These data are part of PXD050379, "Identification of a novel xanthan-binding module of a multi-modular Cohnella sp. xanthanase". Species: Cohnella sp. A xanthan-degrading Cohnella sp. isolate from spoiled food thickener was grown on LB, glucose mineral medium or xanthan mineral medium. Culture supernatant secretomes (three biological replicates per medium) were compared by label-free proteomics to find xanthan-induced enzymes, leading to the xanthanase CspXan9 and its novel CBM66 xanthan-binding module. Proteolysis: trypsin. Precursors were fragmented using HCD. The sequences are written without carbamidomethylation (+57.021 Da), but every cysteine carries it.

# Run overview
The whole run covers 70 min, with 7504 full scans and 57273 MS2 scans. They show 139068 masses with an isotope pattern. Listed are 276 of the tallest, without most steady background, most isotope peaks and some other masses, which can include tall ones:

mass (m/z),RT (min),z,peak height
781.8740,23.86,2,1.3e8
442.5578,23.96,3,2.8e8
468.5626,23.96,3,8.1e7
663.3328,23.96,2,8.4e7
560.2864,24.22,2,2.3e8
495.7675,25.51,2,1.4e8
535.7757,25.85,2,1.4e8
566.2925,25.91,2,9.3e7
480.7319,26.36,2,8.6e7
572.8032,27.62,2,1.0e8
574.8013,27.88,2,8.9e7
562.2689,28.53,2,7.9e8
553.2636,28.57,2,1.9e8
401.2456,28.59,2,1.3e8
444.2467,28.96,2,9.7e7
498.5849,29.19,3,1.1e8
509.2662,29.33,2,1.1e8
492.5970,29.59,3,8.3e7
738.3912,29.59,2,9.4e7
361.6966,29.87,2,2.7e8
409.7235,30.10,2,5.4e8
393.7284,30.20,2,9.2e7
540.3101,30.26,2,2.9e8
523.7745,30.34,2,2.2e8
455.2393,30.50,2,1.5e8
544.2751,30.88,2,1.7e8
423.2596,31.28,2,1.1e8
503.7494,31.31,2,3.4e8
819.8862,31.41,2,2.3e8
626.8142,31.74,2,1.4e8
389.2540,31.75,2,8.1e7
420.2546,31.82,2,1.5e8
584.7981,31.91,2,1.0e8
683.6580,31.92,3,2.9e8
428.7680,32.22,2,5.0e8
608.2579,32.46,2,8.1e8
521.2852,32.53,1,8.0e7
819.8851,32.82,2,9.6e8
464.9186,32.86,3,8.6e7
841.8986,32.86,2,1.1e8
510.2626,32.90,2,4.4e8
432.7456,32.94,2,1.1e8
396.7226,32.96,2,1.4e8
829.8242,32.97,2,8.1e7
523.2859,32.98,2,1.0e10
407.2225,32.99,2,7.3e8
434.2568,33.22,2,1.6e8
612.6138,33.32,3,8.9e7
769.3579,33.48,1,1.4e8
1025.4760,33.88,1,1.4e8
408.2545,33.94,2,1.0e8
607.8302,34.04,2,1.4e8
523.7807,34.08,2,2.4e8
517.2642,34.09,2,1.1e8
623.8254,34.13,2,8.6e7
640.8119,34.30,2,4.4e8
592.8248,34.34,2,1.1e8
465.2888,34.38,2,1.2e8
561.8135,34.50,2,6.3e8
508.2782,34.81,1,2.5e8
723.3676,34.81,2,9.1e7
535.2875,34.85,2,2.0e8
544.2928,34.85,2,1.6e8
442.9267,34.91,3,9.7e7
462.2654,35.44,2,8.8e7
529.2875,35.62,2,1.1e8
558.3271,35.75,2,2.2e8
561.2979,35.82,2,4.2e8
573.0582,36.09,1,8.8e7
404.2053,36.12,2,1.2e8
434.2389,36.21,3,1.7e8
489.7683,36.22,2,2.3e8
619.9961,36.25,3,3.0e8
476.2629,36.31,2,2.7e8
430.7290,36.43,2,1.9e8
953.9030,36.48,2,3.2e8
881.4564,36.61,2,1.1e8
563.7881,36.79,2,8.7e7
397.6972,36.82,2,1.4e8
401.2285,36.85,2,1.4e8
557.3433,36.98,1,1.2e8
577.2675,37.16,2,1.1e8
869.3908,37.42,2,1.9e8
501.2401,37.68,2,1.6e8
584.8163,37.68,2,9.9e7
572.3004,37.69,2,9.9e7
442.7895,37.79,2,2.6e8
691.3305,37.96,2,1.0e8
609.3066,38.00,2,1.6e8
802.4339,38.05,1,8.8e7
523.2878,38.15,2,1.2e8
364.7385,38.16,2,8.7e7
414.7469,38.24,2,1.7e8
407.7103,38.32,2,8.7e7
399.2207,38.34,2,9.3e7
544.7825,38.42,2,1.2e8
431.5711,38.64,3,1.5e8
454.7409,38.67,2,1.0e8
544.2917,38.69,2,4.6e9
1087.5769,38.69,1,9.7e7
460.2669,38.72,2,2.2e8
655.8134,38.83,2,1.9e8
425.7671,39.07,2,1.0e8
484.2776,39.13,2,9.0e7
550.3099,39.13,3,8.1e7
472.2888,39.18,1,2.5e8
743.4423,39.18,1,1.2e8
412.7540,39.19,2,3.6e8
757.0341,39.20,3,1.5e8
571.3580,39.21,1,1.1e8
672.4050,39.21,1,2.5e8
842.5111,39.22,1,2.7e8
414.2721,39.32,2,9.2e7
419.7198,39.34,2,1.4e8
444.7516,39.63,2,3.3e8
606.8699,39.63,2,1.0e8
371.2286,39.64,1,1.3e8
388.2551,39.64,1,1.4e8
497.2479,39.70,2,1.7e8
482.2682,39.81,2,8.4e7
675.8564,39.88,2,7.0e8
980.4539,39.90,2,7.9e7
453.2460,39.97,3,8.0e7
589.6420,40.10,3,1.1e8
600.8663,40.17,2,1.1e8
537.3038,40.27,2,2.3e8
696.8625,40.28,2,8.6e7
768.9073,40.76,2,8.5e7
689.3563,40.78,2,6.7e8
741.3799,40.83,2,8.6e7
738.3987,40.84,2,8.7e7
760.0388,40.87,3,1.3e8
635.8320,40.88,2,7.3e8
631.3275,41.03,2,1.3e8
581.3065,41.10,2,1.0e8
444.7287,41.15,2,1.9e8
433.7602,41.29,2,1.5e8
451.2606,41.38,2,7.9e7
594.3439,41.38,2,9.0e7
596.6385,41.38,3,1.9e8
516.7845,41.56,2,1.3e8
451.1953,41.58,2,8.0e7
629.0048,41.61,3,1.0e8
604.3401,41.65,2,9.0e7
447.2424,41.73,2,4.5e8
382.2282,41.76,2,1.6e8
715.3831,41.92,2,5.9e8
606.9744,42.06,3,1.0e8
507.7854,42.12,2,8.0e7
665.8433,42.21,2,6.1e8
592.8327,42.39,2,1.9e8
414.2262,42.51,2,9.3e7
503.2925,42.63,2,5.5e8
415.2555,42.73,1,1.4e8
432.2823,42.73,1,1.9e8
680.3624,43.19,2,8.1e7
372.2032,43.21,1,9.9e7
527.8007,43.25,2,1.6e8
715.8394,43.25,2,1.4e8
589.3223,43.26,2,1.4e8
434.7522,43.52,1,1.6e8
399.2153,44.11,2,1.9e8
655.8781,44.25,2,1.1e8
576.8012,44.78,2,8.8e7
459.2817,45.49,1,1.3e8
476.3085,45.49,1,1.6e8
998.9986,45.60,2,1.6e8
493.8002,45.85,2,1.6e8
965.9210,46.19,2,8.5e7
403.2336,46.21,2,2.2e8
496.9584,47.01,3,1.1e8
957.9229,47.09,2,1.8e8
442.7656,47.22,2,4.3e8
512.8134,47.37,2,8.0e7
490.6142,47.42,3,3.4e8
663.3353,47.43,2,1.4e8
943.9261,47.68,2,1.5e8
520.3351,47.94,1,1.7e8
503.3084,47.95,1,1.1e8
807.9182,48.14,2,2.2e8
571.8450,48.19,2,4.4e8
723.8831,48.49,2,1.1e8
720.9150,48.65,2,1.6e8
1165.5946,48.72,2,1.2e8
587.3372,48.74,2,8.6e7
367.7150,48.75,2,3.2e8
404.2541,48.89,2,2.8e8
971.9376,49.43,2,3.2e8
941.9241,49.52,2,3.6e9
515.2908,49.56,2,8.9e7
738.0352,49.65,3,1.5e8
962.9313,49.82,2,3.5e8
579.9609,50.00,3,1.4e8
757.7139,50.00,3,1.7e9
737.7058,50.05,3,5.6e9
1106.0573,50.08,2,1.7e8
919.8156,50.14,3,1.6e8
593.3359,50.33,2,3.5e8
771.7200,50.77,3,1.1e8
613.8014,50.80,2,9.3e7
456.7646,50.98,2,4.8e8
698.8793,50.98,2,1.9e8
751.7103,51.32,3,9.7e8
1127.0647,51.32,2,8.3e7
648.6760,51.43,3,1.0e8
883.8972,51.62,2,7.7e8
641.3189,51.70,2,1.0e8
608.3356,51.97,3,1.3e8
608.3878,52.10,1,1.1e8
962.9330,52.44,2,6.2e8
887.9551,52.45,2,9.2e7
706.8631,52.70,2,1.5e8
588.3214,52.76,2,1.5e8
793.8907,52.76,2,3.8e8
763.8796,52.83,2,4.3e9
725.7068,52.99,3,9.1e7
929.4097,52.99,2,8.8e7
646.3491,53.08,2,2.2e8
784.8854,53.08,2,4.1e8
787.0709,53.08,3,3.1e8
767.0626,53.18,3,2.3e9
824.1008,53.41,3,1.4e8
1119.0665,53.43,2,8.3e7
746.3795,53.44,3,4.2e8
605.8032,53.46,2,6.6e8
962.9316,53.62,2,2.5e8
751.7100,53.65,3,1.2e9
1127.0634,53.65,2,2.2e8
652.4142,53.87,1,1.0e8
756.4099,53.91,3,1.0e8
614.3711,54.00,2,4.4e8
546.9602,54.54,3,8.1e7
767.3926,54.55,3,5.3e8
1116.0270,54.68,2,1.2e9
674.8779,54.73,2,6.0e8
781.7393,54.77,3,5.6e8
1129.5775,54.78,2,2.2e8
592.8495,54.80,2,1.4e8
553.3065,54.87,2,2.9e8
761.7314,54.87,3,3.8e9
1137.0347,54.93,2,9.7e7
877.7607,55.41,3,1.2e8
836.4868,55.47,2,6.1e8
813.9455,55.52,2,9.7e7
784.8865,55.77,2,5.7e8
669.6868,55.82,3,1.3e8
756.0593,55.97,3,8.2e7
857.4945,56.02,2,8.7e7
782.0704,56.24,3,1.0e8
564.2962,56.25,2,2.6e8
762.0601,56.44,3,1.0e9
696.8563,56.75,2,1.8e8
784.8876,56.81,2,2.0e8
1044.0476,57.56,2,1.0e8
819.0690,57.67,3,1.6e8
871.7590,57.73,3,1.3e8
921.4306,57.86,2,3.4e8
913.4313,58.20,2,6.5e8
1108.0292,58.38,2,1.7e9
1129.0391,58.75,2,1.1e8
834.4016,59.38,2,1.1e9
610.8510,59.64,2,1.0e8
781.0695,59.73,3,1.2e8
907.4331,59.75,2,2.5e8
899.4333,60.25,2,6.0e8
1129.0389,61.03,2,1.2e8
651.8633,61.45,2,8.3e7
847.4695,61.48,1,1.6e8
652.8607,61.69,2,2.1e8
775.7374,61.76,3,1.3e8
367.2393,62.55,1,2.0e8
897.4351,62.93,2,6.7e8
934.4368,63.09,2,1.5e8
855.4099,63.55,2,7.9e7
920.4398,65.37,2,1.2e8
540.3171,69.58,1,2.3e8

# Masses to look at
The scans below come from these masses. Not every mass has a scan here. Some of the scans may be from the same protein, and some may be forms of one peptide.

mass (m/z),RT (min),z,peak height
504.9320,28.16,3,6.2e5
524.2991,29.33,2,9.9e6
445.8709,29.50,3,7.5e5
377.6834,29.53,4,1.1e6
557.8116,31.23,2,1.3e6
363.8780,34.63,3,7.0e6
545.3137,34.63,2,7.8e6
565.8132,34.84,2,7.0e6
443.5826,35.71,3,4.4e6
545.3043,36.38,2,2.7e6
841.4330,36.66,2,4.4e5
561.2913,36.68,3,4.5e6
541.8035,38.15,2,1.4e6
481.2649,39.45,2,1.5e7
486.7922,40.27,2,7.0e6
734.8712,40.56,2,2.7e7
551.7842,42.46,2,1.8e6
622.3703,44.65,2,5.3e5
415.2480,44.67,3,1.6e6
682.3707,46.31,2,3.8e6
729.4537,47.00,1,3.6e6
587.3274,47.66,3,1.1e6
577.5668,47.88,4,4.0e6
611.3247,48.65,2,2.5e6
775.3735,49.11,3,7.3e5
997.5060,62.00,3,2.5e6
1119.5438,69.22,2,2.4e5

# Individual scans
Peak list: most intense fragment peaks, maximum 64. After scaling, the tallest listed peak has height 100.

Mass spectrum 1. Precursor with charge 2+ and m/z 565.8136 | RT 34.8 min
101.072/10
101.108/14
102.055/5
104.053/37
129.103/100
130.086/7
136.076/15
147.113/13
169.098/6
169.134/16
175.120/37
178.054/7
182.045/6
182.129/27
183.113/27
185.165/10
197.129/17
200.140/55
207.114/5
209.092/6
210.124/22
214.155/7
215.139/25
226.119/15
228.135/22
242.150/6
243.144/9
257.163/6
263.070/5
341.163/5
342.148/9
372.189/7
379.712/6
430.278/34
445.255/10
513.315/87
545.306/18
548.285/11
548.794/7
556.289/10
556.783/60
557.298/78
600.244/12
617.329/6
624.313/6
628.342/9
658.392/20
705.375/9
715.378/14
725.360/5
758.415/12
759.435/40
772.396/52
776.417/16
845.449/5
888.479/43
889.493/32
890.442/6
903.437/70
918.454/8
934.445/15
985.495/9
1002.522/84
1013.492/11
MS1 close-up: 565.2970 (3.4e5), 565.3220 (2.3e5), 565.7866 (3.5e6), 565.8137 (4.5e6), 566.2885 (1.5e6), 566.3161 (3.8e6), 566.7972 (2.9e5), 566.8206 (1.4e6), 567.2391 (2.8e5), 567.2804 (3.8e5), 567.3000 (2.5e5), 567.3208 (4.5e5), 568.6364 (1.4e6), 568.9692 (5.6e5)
Peaks accounted for:
175.120: y1+ +R
430.278: y4+ +AAL
545.306: y5+ +D
658.392: y6+ +L
759.435: y7+ +T
888.479: y8+ +E
1002.522: y9+ +N
243.144: b2+ +KN
372.189: b3+ +E
772.396: b7+
985.495: y9-NH3+
226.119: b2-NH3+
101.108: a1+
557.298: precursor-NH3++
102.055: imm E
First choice: KNETLDAALR
Confidence in the match: 99%
Close rivals: n/a
Source protein: Small ribosomal subunit protein bS21 (rpsU, A0ABT6TIG7, Cohnella hashimotonis)

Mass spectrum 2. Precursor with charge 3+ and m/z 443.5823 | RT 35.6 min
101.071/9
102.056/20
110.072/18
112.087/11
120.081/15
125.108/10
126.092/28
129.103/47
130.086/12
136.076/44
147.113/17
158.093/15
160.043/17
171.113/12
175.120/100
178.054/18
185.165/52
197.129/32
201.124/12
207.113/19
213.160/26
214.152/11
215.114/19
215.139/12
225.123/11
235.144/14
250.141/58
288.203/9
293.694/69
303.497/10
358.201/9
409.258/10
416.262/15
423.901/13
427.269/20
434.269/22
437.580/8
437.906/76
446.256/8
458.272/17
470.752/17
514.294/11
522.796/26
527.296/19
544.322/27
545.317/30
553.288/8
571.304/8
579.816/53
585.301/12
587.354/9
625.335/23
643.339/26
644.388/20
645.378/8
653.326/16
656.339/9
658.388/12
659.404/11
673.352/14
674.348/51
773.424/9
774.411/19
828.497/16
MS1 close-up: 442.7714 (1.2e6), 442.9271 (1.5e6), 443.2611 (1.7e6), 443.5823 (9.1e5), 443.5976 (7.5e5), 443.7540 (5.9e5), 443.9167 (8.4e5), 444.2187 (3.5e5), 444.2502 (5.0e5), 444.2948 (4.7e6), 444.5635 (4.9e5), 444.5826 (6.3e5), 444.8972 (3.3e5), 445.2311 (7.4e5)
Peaks accounted for:
175.120: y1+ +R
293.694: y5++
458.272: y8++ +TLD
522.796: y9++ +E
579.816: y10++ +N
171.113: b1+ +(ac)-K
158.093: y1-NH3+
571.304: y10-NH3++
437.580: precursor-H2O+++
437.906: precursor-NH3+++
102.056: imm E
112.087: imm R-NH3
First choice: (ac)-KNETLDAALRR
Confidence in the match: 70%
Close rivals: n/a
Source protein: Small ribosomal subunit protein bS21 (rpsU, A0ABT6TIG7, Cohnella hashimotonis), if the peptide is right

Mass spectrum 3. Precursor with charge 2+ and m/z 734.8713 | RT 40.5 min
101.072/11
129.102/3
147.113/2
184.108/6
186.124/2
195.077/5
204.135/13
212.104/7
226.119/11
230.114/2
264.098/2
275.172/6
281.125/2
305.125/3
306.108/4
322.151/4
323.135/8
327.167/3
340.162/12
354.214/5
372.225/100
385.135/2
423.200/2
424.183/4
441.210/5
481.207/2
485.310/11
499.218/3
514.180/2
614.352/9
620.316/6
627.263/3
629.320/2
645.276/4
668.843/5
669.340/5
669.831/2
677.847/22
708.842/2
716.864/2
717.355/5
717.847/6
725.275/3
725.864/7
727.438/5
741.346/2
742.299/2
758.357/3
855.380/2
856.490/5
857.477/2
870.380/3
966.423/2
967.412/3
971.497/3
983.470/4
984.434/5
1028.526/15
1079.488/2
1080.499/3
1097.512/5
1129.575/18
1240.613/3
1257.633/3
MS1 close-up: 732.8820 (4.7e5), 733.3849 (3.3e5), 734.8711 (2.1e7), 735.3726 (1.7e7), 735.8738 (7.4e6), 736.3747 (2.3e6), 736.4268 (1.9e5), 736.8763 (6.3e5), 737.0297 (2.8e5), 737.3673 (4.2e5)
Peaks accounted for:
147.113: y1+ +K
204.135: y2+ +G
275.172: y3+ +A
372.225: y4+ +P
485.310: y5+ +I
614.352: y6+ +E
727.438: y7+ +I
971.497: y9+ +DE
1028.526: y10+ +G
1129.575: y11+ +T
1257.633: y12+ +Q
629.320: y12++
677.847: y13++ +P
212.104: b2+ +NP
340.162: b3+ +Q
441.210: b4+ +T
742.299: b7+ +GDE
855.380: b8+ +I
984.434: b9+ +E
1097.512: b10+ +I
129.102: y1-H2O+
186.124: y2-H2O+
354.214: y4-H2O+
1240.613: y12-NH3+
620.316: y12-H2O++
668.843: y13-H2O++
669.340: y13-NH3++
195.077: b2-NH3+
322.151: b3-H2O+
323.135: b3-NH3+
423.200: b4-H2O+
424.183: b4-NH3+
481.207: b5-NH3+
725.275: b7-NH3+
966.423: b9-H2O+
184.108: a2+
725.864: precursor-H2O++
226.119: internal PQ
230.114: internal QT
327.167: internal PQT
499.218: internal PQTGD
101.072: imm Q
First choice: NPQTGDEIEIPAGK
Confidence in the match: 99%
Close rivals: n/a
Source protein: HU family DNA-binding protein (KB449_10905, A0ABT6TF80, Cohnella hashimotonis)

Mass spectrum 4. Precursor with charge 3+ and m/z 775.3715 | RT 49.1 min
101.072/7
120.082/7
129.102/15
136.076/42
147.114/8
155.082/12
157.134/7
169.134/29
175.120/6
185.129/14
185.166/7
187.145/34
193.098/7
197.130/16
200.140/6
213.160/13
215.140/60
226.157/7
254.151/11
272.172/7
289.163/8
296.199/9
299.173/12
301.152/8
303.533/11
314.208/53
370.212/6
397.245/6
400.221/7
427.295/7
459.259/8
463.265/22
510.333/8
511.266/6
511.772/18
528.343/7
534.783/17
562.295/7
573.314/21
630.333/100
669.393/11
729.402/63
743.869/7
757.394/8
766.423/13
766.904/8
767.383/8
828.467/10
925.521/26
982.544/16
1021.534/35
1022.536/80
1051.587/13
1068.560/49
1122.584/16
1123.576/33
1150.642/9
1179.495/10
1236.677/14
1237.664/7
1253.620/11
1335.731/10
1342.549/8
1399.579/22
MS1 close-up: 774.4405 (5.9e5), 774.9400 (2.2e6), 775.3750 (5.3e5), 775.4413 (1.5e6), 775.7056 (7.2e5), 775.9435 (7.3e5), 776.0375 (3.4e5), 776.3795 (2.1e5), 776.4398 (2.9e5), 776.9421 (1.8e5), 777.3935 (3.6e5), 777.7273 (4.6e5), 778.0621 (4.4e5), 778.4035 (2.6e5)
Peaks accounted for:
175.120: y1+ +R
289.163: y3+ +GG
573.314: y6+ +GQV
630.333: y7+ +G
729.402: y8+ +V
828.467: y9+ +V
925.521: y10+ +P
463.265: y10++
982.544: y11+ +G
1179.495: b11+
1342.549: b12+ +Y
1399.579: b13+ +G
193.098: a2+
254.151: internal GPV
296.199: internal PVV
101.072: imm Q
120.082: imm F
136.076: imm Y
First choice: GYGVMNHAFDSYGPVVGGQVGGR
Confidence in the match: 90%
Close rivals: n/a
Source protein: Large ribosomal subunit assembly factor BipA (typA, A0ABT6TIC8, Cohnella hashimotonis)

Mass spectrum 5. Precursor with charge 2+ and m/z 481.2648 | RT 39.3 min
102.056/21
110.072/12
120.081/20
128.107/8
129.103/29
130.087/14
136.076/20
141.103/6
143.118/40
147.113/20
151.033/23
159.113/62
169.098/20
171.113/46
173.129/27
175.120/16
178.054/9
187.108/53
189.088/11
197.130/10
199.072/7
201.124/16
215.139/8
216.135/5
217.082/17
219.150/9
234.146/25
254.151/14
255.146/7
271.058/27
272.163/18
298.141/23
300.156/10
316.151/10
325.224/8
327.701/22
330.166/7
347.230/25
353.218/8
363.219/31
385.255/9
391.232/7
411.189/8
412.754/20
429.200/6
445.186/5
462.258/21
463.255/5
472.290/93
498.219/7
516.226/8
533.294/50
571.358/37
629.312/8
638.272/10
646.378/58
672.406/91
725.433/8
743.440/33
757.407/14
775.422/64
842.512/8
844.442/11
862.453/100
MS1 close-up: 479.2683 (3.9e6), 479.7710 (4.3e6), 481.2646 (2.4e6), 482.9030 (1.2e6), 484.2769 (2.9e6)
Peaks accounted for:
147.113: y1+ +K
234.146: y2+ +S
347.230: y3+ +L
462.258: y4+ +D
533.294: y5+ +A
646.378: y6+ +L
775.422: y7+ +E
862.453: y8+ +S
187.108: b2+ +VS
316.151: b3+ +E
129.103: y1-H2O+
130.087: y1-NH3+
216.135: y2-H2O+
757.407: y7-H2O+
844.442: y8-H2O+
169.098: b2-H2O+
298.141: b3-H2O+
159.113: a2+
300.156: internal LAD
330.166: internal SEL
429.200: internal ELAD
102.056: imm E
First choice: VSELADLSK
Confidence in the match: 99%
Close rivals: n/a
Source protein: HU family DNA-binding protein (KB449_10905, A0ABT6TF80, Cohnella hashimotonis)

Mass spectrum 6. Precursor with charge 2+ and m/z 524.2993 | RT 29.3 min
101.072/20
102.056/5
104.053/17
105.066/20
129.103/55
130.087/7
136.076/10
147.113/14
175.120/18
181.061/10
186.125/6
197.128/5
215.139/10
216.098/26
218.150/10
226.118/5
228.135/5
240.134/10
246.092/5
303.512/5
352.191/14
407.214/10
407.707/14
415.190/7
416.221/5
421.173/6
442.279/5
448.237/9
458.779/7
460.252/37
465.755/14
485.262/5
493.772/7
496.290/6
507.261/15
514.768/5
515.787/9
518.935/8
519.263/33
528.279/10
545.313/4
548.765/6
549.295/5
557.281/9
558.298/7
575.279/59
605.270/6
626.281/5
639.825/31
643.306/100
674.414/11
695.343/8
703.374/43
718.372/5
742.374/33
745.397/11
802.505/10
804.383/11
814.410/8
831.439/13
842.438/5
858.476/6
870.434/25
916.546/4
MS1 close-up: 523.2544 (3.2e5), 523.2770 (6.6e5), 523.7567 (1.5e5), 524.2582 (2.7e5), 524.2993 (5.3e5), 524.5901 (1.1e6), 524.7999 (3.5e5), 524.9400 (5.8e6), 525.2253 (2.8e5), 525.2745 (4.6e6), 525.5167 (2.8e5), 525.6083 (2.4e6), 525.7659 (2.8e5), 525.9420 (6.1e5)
Peaks accounted for:
147.113: y1+ +K
218.150: y2+ +A
674.414: y6+
802.505: y7+ +K
916.546: y8+ +N
458.779: y8++
246.092: b2+ +MN
129.103: y1-H2O+
130.087: y1-NH3+
407.214: b7-NH3++
515.787: precursor-NH3++
102.056: imm E
104.053: imm M
First choice: MNKTELIAK
Confidence in the match: 90%
Close rivals: n/a
Source protein: HU family DNA-binding protein (KB449_10905, A0ABT6TF80, Cohnella hashimotonis)

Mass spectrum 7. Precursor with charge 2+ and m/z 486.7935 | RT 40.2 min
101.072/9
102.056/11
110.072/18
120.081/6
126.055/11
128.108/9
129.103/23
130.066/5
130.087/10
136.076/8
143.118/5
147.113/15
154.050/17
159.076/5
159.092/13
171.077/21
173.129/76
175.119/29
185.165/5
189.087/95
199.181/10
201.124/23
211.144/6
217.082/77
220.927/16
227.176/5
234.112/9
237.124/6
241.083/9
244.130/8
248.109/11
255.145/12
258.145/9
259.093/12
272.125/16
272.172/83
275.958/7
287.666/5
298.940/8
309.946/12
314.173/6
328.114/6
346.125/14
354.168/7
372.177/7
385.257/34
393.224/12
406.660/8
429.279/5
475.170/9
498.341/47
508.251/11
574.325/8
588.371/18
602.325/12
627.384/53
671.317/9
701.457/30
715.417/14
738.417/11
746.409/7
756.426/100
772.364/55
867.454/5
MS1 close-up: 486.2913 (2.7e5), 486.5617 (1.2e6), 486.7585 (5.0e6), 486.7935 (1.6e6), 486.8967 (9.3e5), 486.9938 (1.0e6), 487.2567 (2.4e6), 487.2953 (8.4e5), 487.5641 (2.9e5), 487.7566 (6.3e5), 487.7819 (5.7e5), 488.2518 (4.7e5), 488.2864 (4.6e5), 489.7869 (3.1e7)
Peaks accounted for:
147.113: y1+ +K
588.371: y5+
701.457: y6+ +L
429.279: y8++ +GV
272.125: b3+ +DGV
129.103: y1-H2O+
130.087: y1-NH3+
244.130: a3+
102.056: imm E
First choice: DGVLAELKK
Confidence in the match: 90%
Close rivals: n/a
Source protein: Small ribosomal subunit protein bS21 (rpsU, A0ABT6TIG7, Cohnella hashimotonis)

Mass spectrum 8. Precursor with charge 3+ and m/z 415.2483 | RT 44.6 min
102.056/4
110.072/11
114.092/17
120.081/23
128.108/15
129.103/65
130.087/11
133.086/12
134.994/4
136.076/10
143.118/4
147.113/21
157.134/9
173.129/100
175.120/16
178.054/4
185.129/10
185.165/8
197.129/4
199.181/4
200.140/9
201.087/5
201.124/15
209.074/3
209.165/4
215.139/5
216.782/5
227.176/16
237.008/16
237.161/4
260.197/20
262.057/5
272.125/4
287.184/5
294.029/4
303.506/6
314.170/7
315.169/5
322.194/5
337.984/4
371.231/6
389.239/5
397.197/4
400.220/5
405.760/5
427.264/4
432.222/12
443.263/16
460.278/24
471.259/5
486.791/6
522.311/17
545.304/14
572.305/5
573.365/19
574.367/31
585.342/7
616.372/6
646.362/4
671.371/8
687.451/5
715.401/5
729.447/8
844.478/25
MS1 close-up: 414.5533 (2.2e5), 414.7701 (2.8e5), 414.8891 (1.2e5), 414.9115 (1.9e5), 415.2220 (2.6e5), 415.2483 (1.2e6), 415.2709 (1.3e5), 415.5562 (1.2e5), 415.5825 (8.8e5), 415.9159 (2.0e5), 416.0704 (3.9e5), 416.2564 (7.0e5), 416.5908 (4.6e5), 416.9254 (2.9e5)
Peaks accounted for:
147.113: y1+ +K
260.197: y2+ +L
389.239: y3+ +E
460.278: y4+ +A
573.365: y5+ +L
287.184: y5++
729.447: y7+ +GV
844.478: y8+ +D
486.791: y9++ +K
522.311: y10++ +A
201.124: b2+ +SI
572.305: b6+
671.371: b7+ +V
129.103: y1-H2O+
130.087: y1-NH3+
371.231: y3-H2O+
173.129: a2+
272.125: internal DGV
314.170: internal LAE
315.169: internal AKD
400.220: internal KDGV
102.056: imm E
First choice: SIAKDGVLAELK
Confidence in the match: 99%
Close rivals: n/a
Source protein: Small ribosomal subunit protein bS21 (rpsU, A0ABT6TIG7, Cohnella hashimotonis)

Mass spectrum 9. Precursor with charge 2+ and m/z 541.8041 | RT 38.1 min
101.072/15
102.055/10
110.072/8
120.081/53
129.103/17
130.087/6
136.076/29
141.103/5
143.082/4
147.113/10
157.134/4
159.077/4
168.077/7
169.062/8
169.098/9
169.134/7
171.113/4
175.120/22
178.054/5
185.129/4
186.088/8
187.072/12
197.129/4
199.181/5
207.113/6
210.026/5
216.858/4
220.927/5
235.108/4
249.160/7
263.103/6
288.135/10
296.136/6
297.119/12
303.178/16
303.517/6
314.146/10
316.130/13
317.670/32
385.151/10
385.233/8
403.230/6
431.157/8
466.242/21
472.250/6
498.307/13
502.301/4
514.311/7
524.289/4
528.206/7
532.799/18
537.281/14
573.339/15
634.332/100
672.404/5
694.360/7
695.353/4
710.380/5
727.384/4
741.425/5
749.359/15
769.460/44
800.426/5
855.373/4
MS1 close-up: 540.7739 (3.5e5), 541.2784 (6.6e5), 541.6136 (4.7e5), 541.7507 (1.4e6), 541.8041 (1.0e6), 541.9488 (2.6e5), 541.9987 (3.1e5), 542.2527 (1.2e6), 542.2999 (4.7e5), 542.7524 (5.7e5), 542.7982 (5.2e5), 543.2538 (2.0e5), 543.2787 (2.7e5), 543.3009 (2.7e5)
Peaks accounted for:
175.120: y1+ +R
403.230: y3+ +LD
502.301: y4+ +V
573.339: y5+ +A
672.404: y6+ +V
769.460: y7+ +P
385.233: y7++
186.088: b2+ +QG
314.146: b3+ +Q
168.077: b2-H2O+
169.062: b2-NH3+
296.136: b3-H2O+
297.119: b3-NH3+
101.072: a1+
532.799: precursor-H2O++
First choice: QGQPVAVLDR
Confidence in the match: 99%
Close rivals: n/a
Source protein: Large ribosomal subunit assembly factor BipA (typA, A0ABT6TIC8, Cohnella hashimotonis)

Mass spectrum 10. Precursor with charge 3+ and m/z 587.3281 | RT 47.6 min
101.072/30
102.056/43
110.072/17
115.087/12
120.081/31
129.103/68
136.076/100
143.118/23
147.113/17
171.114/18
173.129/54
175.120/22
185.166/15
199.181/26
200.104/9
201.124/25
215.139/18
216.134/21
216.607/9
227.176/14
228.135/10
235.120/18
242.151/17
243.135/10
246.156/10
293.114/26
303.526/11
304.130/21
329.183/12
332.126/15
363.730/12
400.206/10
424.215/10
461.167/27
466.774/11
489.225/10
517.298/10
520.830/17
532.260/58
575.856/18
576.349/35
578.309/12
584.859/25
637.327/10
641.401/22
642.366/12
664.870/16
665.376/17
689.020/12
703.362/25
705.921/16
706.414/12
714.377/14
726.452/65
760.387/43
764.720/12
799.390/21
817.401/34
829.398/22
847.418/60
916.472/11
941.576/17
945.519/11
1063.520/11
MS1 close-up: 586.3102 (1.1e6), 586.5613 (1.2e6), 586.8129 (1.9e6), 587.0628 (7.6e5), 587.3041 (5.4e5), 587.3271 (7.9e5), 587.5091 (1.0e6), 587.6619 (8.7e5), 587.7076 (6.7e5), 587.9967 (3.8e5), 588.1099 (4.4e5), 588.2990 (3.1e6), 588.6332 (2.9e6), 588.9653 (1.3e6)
Peaks accounted for:
175.120: y1+ +R
726.452: y6+
363.730: y6++
941.576: y8+ +SK
520.830: y9++ +V
584.859: y10++ +Q
641.401: y11++ +L
705.921: y12++ +E
575.856: y10-H2O++
576.349: y10-NH3++
332.126: b3-H2O+
461.167: b4-H2O+
102.056: a1+
101.072: imm Q
136.076: imm Y
First choice: EGYELQVSKPEVILR
Confidence in the match: 99%
Close rivals: n/a
Source protein: Large ribosomal subunit assembly factor BipA (typA, A0ABT6TIC8, Cohnella hashimotonis)
Probable second peptide in the scan: GFHFIGTGVSGGEEGALK (3+, m/z 588.30): y1+ 147.113, b4+ 489.225, y5+ 517.298, y7+ 703.362, y8+ 760.387, b8+ 817.401, y9+ 847.418, b9+ 916.472

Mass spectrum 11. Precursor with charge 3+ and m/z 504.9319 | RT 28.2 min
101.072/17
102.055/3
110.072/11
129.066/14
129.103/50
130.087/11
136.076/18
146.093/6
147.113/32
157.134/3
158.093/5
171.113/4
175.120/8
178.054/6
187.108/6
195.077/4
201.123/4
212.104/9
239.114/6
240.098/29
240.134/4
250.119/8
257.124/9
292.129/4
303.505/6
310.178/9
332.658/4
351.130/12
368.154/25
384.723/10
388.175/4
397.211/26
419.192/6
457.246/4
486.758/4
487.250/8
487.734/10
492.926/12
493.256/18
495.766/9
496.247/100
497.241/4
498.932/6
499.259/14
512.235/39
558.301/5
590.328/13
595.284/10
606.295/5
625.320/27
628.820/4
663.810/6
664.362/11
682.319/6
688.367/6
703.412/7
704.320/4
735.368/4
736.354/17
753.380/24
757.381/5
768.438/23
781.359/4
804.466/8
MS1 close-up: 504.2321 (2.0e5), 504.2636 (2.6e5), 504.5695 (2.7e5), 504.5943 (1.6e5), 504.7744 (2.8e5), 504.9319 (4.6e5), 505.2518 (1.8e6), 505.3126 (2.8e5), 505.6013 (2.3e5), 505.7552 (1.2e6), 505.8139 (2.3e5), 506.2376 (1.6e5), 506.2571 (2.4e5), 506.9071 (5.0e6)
Peaks accounted for:
175.120: y1+ +R
590.328: y5+
703.412: y6+ +L
804.466: y7+ +T
628.820: y11++
158.093: y1-NH3+
240.134: b2-NH3+
497.241: b9-NH3++
101.072: a1+
498.932: precursor-H2O+++
499.259: precursor-NH3+++
102.055: imm E
110.072: imm H
First choice: QKDEAHTLSIQSR
Confidence in the match: 90%
Close rivals: n/a
Source protein: Uncharacterized protein (KB449_21705, A0ABT6TL46, Cohnella hashimotonis)

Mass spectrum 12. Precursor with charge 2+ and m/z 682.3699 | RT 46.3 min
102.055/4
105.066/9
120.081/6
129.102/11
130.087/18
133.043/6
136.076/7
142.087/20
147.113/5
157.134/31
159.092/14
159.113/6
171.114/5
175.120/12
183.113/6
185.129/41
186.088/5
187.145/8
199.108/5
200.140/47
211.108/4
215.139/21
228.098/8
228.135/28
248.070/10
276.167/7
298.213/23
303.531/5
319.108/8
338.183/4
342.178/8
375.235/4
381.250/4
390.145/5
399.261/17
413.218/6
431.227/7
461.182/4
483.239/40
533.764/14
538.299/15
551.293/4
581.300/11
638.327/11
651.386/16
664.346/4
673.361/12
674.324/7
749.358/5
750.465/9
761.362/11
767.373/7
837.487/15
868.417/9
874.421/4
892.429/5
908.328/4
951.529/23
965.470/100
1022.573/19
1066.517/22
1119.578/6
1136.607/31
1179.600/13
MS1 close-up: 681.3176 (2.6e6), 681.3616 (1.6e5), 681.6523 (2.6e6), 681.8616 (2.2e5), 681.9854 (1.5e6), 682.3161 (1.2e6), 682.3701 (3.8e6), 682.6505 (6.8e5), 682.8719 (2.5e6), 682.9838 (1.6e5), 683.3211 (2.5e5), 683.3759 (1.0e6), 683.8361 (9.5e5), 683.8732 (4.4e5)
Peaks accounted for:
175.120: y1+ +R
551.293: y5+
638.327: y6+ +S
767.373: y7+ +E
868.417: y8+ +T
965.470: y9+ +P
483.239: y9++
1066.517: y10+ +T
533.764: y10++
1179.600: y11+ +L
185.129: b2+ +AI
298.213: b3+ +L
399.261: b4+ +T
749.358: y7-H2O+
581.300: y11-H2O++
381.250: b4-H2O+
157.134: a2+
673.361: precursor-H2O++
171.114: internal TP-CO
187.145: internal LT-CO
199.108: internal TP
215.139: internal LT
102.055: imm E
120.081: imm F
First choice: AILTPTESGFTAR
Confidence in the match: 99%
Close rivals: n/a
Source protein: Pyruvate kinase (pyk, A0ABT6TGY2, Cohnella hashimotonis)

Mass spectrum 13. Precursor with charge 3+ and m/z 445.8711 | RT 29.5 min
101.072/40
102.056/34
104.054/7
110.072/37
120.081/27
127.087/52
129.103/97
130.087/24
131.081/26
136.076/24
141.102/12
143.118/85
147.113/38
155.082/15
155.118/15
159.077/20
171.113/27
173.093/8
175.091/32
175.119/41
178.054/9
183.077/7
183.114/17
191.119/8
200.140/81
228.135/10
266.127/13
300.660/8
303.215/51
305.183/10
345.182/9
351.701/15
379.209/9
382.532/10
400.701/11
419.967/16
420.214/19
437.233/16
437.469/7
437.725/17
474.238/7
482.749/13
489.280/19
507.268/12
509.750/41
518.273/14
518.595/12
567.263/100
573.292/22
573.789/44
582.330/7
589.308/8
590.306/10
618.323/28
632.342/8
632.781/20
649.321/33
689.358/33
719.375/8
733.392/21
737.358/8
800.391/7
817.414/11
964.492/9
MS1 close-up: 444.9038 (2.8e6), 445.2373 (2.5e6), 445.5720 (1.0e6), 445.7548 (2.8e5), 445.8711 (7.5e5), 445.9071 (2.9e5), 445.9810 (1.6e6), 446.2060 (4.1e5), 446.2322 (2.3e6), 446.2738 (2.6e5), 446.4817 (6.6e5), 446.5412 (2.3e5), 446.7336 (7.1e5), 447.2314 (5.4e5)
Peaks accounted for:
175.119: y1+ +R
589.308: y4+ +ERE
351.701: y5++ +L
817.414: y6+ +D
509.750: y8++ +SN
567.263: y9++ +D
632.781: y10++ +M
800.391: y6-NH3+
400.701: y6-NH3++
175.091: a2+
102.056: imm E
104.054: imm M
First choice: AMDSNDLERER
Confidence in the match: 65%
Close rivals: AMDSNDIERER [30%]
Source protein: Large ribosomal subunit assembly factor BipA (typA, A0ABT6TIC8, Cohnella hashimotonis)
Probable second peptide in the scan: NIGAHLQTEQAEADKR (4+, m/z 445.98): b2+ 228.135, y2+ 303.215, y4+ 489.280, y5+ 618.323, y6+ 689.358, b9+ 964.492

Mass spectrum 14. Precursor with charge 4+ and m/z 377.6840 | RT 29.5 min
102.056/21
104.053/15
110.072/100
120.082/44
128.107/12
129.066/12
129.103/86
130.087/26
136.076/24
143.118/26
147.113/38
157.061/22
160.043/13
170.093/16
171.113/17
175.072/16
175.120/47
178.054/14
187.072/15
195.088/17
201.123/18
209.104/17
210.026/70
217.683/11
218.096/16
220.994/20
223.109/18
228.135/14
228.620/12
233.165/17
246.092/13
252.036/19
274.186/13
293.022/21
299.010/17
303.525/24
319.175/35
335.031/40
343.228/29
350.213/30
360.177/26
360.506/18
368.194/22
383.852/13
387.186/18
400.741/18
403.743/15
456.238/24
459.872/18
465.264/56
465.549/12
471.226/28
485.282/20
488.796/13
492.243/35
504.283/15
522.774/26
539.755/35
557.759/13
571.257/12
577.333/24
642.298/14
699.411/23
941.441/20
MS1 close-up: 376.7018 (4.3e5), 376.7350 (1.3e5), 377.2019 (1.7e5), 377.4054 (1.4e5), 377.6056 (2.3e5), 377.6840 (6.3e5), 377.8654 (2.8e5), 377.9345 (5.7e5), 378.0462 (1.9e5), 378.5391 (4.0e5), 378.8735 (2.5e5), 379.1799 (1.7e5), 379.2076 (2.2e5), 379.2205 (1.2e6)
Peaks accounted for:
175.120: y1+ +R
319.175: y3+ +SG
456.238: y4+ +H
228.620: y4++
571.257: y5+ +D
642.298: y6+ +A
941.441: y9+ +GEL
471.226: y9++
539.755: y10++ +H
360.177: y10+++
383.852: y11+++ +A
465.549: y13+++ +NM
228.135: b2+ +LN
102.056: imm E
104.053: imm M
110.072: imm H
First choice: LNMAHGELADHSGR
Confidence in the match: 99%
Close rivals: n/a
Source protein: Pyruvate kinase (pyk, A0ABT6TGY2, Cohnella hashimotonis)

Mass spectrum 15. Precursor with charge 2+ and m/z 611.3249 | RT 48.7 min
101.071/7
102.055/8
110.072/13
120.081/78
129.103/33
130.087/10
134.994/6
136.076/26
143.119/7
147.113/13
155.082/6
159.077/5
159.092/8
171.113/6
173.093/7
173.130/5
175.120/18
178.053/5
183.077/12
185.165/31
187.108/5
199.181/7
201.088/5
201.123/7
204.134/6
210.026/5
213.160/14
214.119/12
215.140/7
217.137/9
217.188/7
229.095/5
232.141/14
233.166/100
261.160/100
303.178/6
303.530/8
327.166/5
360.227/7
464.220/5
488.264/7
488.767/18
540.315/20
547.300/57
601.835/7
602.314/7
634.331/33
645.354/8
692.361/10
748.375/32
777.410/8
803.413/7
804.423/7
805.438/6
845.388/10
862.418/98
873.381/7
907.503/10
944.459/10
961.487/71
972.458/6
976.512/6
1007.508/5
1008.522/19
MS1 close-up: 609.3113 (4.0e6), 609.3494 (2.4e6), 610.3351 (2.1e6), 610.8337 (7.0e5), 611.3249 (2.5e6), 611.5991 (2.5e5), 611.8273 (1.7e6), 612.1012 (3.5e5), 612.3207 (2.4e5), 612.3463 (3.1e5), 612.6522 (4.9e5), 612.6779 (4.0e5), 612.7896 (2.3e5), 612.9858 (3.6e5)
Peaks accounted for:
175.120: y1+ +R
232.141: y2+ +G
303.178: y3+ +A
547.300: y5+ +PF
634.331: y6+ +S
748.375: y7+ +N
862.418: y8+ +N
961.487: y9+ +V
261.160: b2+ +FL
360.227: b3+ +V
845.388: y8-NH3+
944.459: y9-NH3+
233.166: a2+
602.314: precursor-H2O++
185.165: internal LV-CO
213.160: internal LV
214.119: internal VN
229.095: internal NN
120.081: imm F
First choice: FLVNNSPFAGR
Confidence in the match: 99%
Close rivals: n/a
Source protein: Large ribosomal subunit assembly factor BipA (typA, A0ABT6TIC8, Cohnella hashimotonis)

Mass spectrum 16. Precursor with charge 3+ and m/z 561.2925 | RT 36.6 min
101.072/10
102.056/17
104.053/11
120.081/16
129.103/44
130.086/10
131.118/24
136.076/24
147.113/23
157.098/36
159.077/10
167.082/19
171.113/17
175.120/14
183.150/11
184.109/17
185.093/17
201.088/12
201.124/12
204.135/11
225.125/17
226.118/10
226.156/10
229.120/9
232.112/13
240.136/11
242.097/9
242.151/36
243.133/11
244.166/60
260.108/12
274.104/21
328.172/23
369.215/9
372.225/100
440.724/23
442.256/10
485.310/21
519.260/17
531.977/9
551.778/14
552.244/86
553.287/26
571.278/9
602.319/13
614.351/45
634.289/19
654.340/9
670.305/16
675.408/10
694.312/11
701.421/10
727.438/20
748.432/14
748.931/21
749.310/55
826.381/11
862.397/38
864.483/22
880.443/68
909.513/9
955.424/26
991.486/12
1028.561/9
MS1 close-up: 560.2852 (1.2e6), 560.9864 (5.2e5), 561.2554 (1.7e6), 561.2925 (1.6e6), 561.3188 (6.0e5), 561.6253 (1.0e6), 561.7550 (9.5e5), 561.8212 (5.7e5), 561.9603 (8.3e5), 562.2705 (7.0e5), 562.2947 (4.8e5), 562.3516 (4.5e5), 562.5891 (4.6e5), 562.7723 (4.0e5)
Compared with scan 3, the neutral mass is about 213.13 Da heavier. Recurring here: that scan's y1+, y2+, y4+, y5+, y6+ and y7+. Moved by the same mass: that scan's b3+ to 553.287 (b5+ here), b4+ to 654.340 (b6+ here), b7+ to 955.424 (b9+ here).
Peaks accounted for:
147.113: y1+ +K
204.135: y2+ +G
372.225: y4+ +PA
485.310: y5+ +I
614.351: y6+ +E
727.438: y7+ +I
328.172: b3+ +GRN
553.287: b5+ +PQ
654.340: b6+ +T
826.381: b8+ +GD
955.424: b9+ +E
129.103: y1-H2O+
130.086: y1-NH3+
226.118: internal PAG
274.104: internal TGD
101.072: imm Q
102.056: imm E
First choice: GRNPQTGDEIEIPAGK
Confidence in the match: 99%
Close rivals: n/a
Source protein: HU family DNA-binding protein (KB449_10905, A0ABT6TF80, Cohnella hashimotonis)

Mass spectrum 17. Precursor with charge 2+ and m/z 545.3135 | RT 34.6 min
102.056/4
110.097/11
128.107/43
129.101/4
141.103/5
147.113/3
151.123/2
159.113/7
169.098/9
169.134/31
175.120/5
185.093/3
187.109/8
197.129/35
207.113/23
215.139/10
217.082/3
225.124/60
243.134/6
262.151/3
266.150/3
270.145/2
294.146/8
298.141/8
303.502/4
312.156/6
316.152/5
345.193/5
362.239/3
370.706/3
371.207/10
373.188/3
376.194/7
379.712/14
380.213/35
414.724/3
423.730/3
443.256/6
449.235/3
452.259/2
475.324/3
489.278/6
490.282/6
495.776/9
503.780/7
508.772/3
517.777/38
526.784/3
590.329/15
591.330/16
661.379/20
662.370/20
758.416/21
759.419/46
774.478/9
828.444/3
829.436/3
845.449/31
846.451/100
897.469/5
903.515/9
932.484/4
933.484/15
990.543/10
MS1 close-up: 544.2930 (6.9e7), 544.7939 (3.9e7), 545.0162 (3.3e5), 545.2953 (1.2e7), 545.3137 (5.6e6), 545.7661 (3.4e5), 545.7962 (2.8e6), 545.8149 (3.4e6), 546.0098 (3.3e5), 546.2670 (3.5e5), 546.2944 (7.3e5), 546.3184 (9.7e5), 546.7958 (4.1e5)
Relative to scan 5, the neutral mass is about 128.10 Da heavier. Shared peaks include that scan's b2+, b3+ and y1+. Moved by the same mass: scan 5's y2+ to 362.239 (y3+ here), y3+ to 475.324 (y4+ here), y5+ to 661.379 (y6+ here), y6+ to 774.478 (y7+ here), y7+ to 903.515 (y8+ here).
Peaks accounted for:
147.113: y1+ +K
362.239: y3+ +SK
475.324: y4+ +L
661.379: y6+ +AD
774.478: y7+ +L
903.515: y8+ +E
452.259: y8++
990.543: y9+ +S
495.776: y9++
187.109: b2+ +VS
316.152: b3+ +E
129.101: y1-H2O+
443.256: y8-H2O++
169.098: b2-H2O+
298.141: b3-H2O+
159.113: a2+
102.056: imm E
First choice: VSELADLSKK
Confidence in the match: 90%
Close rivals: n/a
Source protein: HU family DNA-binding protein (KB449_10905, A0ABT6TF80, Cohnella hashimotonis)

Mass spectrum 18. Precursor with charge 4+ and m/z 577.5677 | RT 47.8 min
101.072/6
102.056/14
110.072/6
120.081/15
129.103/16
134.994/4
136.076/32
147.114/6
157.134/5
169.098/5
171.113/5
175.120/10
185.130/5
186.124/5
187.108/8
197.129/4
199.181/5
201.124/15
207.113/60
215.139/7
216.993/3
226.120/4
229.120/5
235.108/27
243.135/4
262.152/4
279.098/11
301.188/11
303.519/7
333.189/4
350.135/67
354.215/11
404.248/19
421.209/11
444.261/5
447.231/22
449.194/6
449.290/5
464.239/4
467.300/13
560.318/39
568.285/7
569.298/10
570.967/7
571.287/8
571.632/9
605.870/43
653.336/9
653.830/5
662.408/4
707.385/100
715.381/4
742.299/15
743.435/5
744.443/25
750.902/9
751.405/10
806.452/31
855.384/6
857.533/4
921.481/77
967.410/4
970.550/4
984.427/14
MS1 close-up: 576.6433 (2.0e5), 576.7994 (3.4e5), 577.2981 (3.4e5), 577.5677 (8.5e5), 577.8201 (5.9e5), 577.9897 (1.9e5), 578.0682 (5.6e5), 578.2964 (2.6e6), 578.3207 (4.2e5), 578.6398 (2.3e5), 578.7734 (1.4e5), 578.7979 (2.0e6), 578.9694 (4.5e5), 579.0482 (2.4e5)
Against scan 3, the neutral mass is about 838.51 Da heavier. Recurring here: that scan's b7+, b8+, b9+ and y1+.
Peaks accounted for:
147.114: y1+ +K
301.188: y3+ +PG
744.443: y7+
857.533: y8+ +I
605.870: y12++
404.248: y12+++
662.408: y13++ +I
742.299: b7+
855.384: b8+ +I
984.427: b9+ +E
129.103: y1-H2O+
186.124: y2-H2O+
187.108: y2-NH3+
967.410: b9-NH3+
101.072: imm Q
102.056: imm E
120.081: imm F
First choice: NPQTGDEIEIPAGKIPAFKPGK
Confidence in the match: 90%
Close rivals: n/a
Source protein: HU family DNA-binding protein (KB449_10905, A0ABT6TF80, Cohnella hashimotonis)

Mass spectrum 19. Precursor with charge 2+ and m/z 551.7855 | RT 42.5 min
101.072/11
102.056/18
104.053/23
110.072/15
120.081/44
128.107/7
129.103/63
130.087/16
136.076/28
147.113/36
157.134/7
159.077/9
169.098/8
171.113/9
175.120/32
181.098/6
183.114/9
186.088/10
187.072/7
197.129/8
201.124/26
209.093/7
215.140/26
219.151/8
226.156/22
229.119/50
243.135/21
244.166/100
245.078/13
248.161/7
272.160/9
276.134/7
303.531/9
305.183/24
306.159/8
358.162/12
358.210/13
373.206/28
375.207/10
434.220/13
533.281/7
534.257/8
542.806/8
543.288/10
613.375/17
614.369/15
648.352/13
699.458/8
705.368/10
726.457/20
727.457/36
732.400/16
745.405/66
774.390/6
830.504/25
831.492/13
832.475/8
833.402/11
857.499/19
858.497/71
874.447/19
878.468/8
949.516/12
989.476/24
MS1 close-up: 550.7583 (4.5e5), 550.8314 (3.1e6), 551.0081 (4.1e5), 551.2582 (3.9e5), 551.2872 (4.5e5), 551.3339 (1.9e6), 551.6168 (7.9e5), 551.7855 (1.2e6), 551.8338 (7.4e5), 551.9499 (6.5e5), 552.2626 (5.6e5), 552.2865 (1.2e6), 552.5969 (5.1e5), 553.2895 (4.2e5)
Peaks accounted for:
175.120: y1+ +R
306.159: y2+ +M
434.220: y3+ +Q
648.352: y5+ +TL
745.405: y6+ +P
373.206: y6++
874.447: y7+ +E
989.476: y8+ +D
229.119: b2+ +ID
358.162: b3+ +E
201.124: a2+
101.072: imm Q
102.056: imm E
104.053: imm M
First choice: IDEPTLQMR
Confidence in the match: 99%
Close rivals: n/a
Source protein: Large ribosomal subunit assembly factor BipA (typA, A0ABT6TIC8, Cohnella hashimotonis)

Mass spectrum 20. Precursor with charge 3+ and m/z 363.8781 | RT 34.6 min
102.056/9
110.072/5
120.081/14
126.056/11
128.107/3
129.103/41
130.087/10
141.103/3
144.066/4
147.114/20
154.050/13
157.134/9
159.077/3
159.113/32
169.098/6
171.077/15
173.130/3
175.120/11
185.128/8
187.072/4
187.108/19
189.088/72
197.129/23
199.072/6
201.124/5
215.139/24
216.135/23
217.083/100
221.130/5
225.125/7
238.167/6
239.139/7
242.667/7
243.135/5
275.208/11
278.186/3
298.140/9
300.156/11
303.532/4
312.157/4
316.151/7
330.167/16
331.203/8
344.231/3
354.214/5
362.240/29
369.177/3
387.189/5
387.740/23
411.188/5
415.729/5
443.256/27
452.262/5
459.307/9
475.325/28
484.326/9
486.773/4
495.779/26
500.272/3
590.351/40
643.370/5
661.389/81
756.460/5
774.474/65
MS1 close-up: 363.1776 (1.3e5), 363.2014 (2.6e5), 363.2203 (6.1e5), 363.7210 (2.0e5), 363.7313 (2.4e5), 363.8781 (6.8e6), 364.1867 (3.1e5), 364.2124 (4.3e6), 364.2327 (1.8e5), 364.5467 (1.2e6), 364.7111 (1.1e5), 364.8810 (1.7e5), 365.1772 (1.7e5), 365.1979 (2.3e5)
The same neutral mass as scan 17, at another charge and at about the same time. The peaks in common include scan 17's b3+, y1+, y3+, y4+, y6+, y7+, y8++ and y9++.
Peaks accounted for:
147.114: y1+ +K
275.208: y2+ +K
362.240: y3+ +S
475.325: y4+ +L
238.167: y4++
590.351: y5+ +D
661.389: y6+ +A
774.474: y7+ +L
387.740: y7++
452.262: y8++ +E
495.779: y9++ +S
187.108: b2+ +VS
316.151: b3+ +E
500.272: b5+ +LA
129.103: y1-H2O+
130.087: y1-NH3+
344.231: y3-H2O+
756.460: y7-H2O+
443.256: y8-H2O++
486.773: y9-H2O++
169.098: b2-H2O+
298.140: b3-H2O+
159.113: a2+
157.134: internal LA-CO
159.077: internal AD-CO
173.130: internal LS-CO
185.128: internal LA
187.072: internal AD
189.088: internal SE-CO
199.072: internal SE-H2O
201.124: internal LS
215.139: internal EL-CO
216.135: internal SK
217.083: internal SE
225.125: internal EL-H2O
243.135: internal EL
300.156: internal LAD
312.157: internal SEL-H2O
330.167: internal SEL
387.189: internal ADLS
102.056: imm E
First choice: VSELADLSKK
Confidence in the match: 99%
Close rivals: n/a
Source protein: HU family DNA-binding protein (KB449_10905, A0ABT6TF80, Cohnella hashimotonis)

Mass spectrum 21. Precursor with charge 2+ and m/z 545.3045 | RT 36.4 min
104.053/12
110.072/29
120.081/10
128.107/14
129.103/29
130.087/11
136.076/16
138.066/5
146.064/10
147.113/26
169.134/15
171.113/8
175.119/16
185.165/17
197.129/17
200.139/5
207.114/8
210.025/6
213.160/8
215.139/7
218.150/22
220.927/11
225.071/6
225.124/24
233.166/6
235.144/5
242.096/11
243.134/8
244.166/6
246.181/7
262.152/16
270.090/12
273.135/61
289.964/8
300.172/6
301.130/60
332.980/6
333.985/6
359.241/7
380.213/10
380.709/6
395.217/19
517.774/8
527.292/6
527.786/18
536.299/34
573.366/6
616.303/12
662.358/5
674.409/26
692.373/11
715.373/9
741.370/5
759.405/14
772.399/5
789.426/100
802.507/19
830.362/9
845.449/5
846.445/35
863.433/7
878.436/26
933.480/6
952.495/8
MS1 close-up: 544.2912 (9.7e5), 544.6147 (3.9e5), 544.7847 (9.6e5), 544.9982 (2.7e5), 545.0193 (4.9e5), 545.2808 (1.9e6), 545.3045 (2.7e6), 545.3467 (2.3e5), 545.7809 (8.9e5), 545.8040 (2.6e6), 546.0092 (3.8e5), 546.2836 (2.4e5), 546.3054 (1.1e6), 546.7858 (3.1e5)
Compared with scan 6, the neutral mass is about 42.01 Da heavier. The peaks in common include that scan's y1+, y2+, y6+ and y7+.
Peaks accounted for:
147.113: y1+ +K
218.150: y2+ +A
573.366: y5+ +ELI
674.409: y6+ +T
802.507: y7+ +K
129.103: y1-H2O+
130.087: y1-NH3+
200.139: y2-H2O+
270.090: b2-H2O+
146.064: a1+
536.299: precursor-H2O++
104.053: imm M
First choice: (ac)-MNKTELIAK
Confidence in the match: 99%
Close rivals: n/a
Source protein: HU family DNA-binding protein (KB449_10905, A0ABT6TF80, Cohnella hashimotonis)

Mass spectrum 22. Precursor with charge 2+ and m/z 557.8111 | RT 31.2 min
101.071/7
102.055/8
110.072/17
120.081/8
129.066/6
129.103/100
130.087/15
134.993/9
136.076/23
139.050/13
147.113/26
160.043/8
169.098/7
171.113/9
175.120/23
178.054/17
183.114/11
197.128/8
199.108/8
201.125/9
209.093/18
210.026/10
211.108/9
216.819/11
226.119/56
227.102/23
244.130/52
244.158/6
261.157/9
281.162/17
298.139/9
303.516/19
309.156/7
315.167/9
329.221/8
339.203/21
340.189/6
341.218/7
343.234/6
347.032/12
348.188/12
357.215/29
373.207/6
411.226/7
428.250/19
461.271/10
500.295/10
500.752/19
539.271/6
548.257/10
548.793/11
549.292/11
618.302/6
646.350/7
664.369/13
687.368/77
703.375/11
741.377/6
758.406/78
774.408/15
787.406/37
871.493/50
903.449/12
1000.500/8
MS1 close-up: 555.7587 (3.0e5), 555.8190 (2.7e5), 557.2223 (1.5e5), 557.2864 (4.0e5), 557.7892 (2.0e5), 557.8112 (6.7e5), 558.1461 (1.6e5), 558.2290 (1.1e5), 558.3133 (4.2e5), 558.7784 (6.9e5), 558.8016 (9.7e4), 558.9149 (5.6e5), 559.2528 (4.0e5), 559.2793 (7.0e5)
Peaks accounted for: nothing assigned
First choice: none found

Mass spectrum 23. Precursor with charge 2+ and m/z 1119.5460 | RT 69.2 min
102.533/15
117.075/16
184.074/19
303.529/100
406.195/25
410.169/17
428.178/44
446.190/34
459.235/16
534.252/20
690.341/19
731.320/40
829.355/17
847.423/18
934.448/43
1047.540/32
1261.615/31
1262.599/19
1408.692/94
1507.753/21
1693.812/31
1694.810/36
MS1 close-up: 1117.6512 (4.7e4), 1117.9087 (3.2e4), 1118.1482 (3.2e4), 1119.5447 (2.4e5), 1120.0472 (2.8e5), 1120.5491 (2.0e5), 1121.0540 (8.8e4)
Peaks accounted for:
406.195: y4+
534.252: y5+ +Q
847.423: y8+ +EAL
934.448: y9+ +S
1047.540: y10+ +I
1261.615: y12+ +DV
1408.692: y13+ +F
1507.753: y14+ +V
1693.812: y16+ +DA
446.190: b5+
731.320: b8+ +VDA
428.178: b5-H2O+
1694.810: y16+ iso1
First choice: DATSAVDAVFDVISEALQSGDK
Confidence in the match: 90%
Close rivals: n/a
Source protein: HU family DNA-binding protein (KB449_10905, A0ABT6TF80, Cohnella hashimotonis)

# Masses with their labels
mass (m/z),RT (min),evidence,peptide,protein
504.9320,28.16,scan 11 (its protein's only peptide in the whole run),QKDEAHTLSIQSR,Uncharacterized protein (A0ABT6TL46) (rests on one peptide)
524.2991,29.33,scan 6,MNKTELIAK,HU family DNA-binding protein (A0ABT6TF80)
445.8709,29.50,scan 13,AMDSNDLERER (I or L uncertain),typA
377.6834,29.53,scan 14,LNMAHGELADHSGR,pyk
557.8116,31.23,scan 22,unknown,-
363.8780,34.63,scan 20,VSELADLSKK,HU family DNA-binding protein (A0ABT6TF80)
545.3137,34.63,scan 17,VSELADLSKK,HU family DNA-binding protein (A0ABT6TF80)
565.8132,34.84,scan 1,KNETLDAALR,rpsU
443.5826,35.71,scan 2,(ac)-KNETLDAALRR (uncertain),"rpsU, if the peptide is right"
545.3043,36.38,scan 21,(ac)-MNKTELIAK,HU family DNA-binding protein (A0ABT6TF80)
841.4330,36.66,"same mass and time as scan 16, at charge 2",GRNPQTGDEIEIPAGK,HU family DNA-binding protein (A0ABT6TF80)
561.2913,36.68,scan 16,GRNPQTGDEIEIPAGK,HU family DNA-binding protein (A0ABT6TF80)
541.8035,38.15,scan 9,QGQPVAVLDR,typA
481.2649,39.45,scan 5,VSELADLSK,HU family DNA-binding protein (A0ABT6TF80)
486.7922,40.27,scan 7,DGVLAELKK,rpsU
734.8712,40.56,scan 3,NPQTGDEIEIPAGK,HU family DNA-binding protein (A0ABT6TF80)
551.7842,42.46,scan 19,IDEPTLQMR,typA
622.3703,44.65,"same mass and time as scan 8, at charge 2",SIAKDGVLAELK,rpsU
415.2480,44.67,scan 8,SIAKDGVLAELK,rpsU
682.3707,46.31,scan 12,AILTPTESGFTAR,pyk
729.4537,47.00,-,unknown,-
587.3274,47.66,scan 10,EGYELQVSKPEVILR,typA
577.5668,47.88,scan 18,NPQTGDEIEIPAGKIPAFKPGK,HU family DNA-binding protein (A0ABT6TF80)
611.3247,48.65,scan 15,FLVNNSPFAGR,typA
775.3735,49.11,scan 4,GYGVMNHAFDSYGPVVGGQVGGR,typA
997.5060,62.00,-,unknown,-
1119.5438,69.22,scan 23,DATSAVDAVFDVISEALQSGDK,HU family DNA-binding protein (A0ABT6TF80)

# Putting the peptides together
- Scans 1, 7 and 8: 3 peptides of Small ribosomal subunit protein bS21 (rpsU, A0ABT6TIG7, Cohnella hashimotonis). These scans cover residues 8-17 and 22-34 of its 57 residues. Scan 2 may belong here too.
- Scans 3, 5, 6, 16, 17, 18, 20, 21 and 23: 7 peptides of HU family DNA-binding protein (KB449_10905, A0ABT6TF80, Cohnella hashimotonis). These scans cover residues 1-41 and 60-83 of its 90 residues.
- Scans 4, 9, 10, 13, 15 and 19: 6 peptides of Large ribosomal subunit assembly factor BipA (typA, A0ABT6TIC8, Cohnella hashimotonis). These scans cover residues 43-53, 234-243, 303-322, 377-391 and 462-484 of its 612 residues.
- Scans 12 and 14: 2 peptides of Pyruvate kinase (pyk, A0ABT6TGY2, Cohnella hashimotonis). These scans cover residues 33-46 and 372-384 of its 471 residues.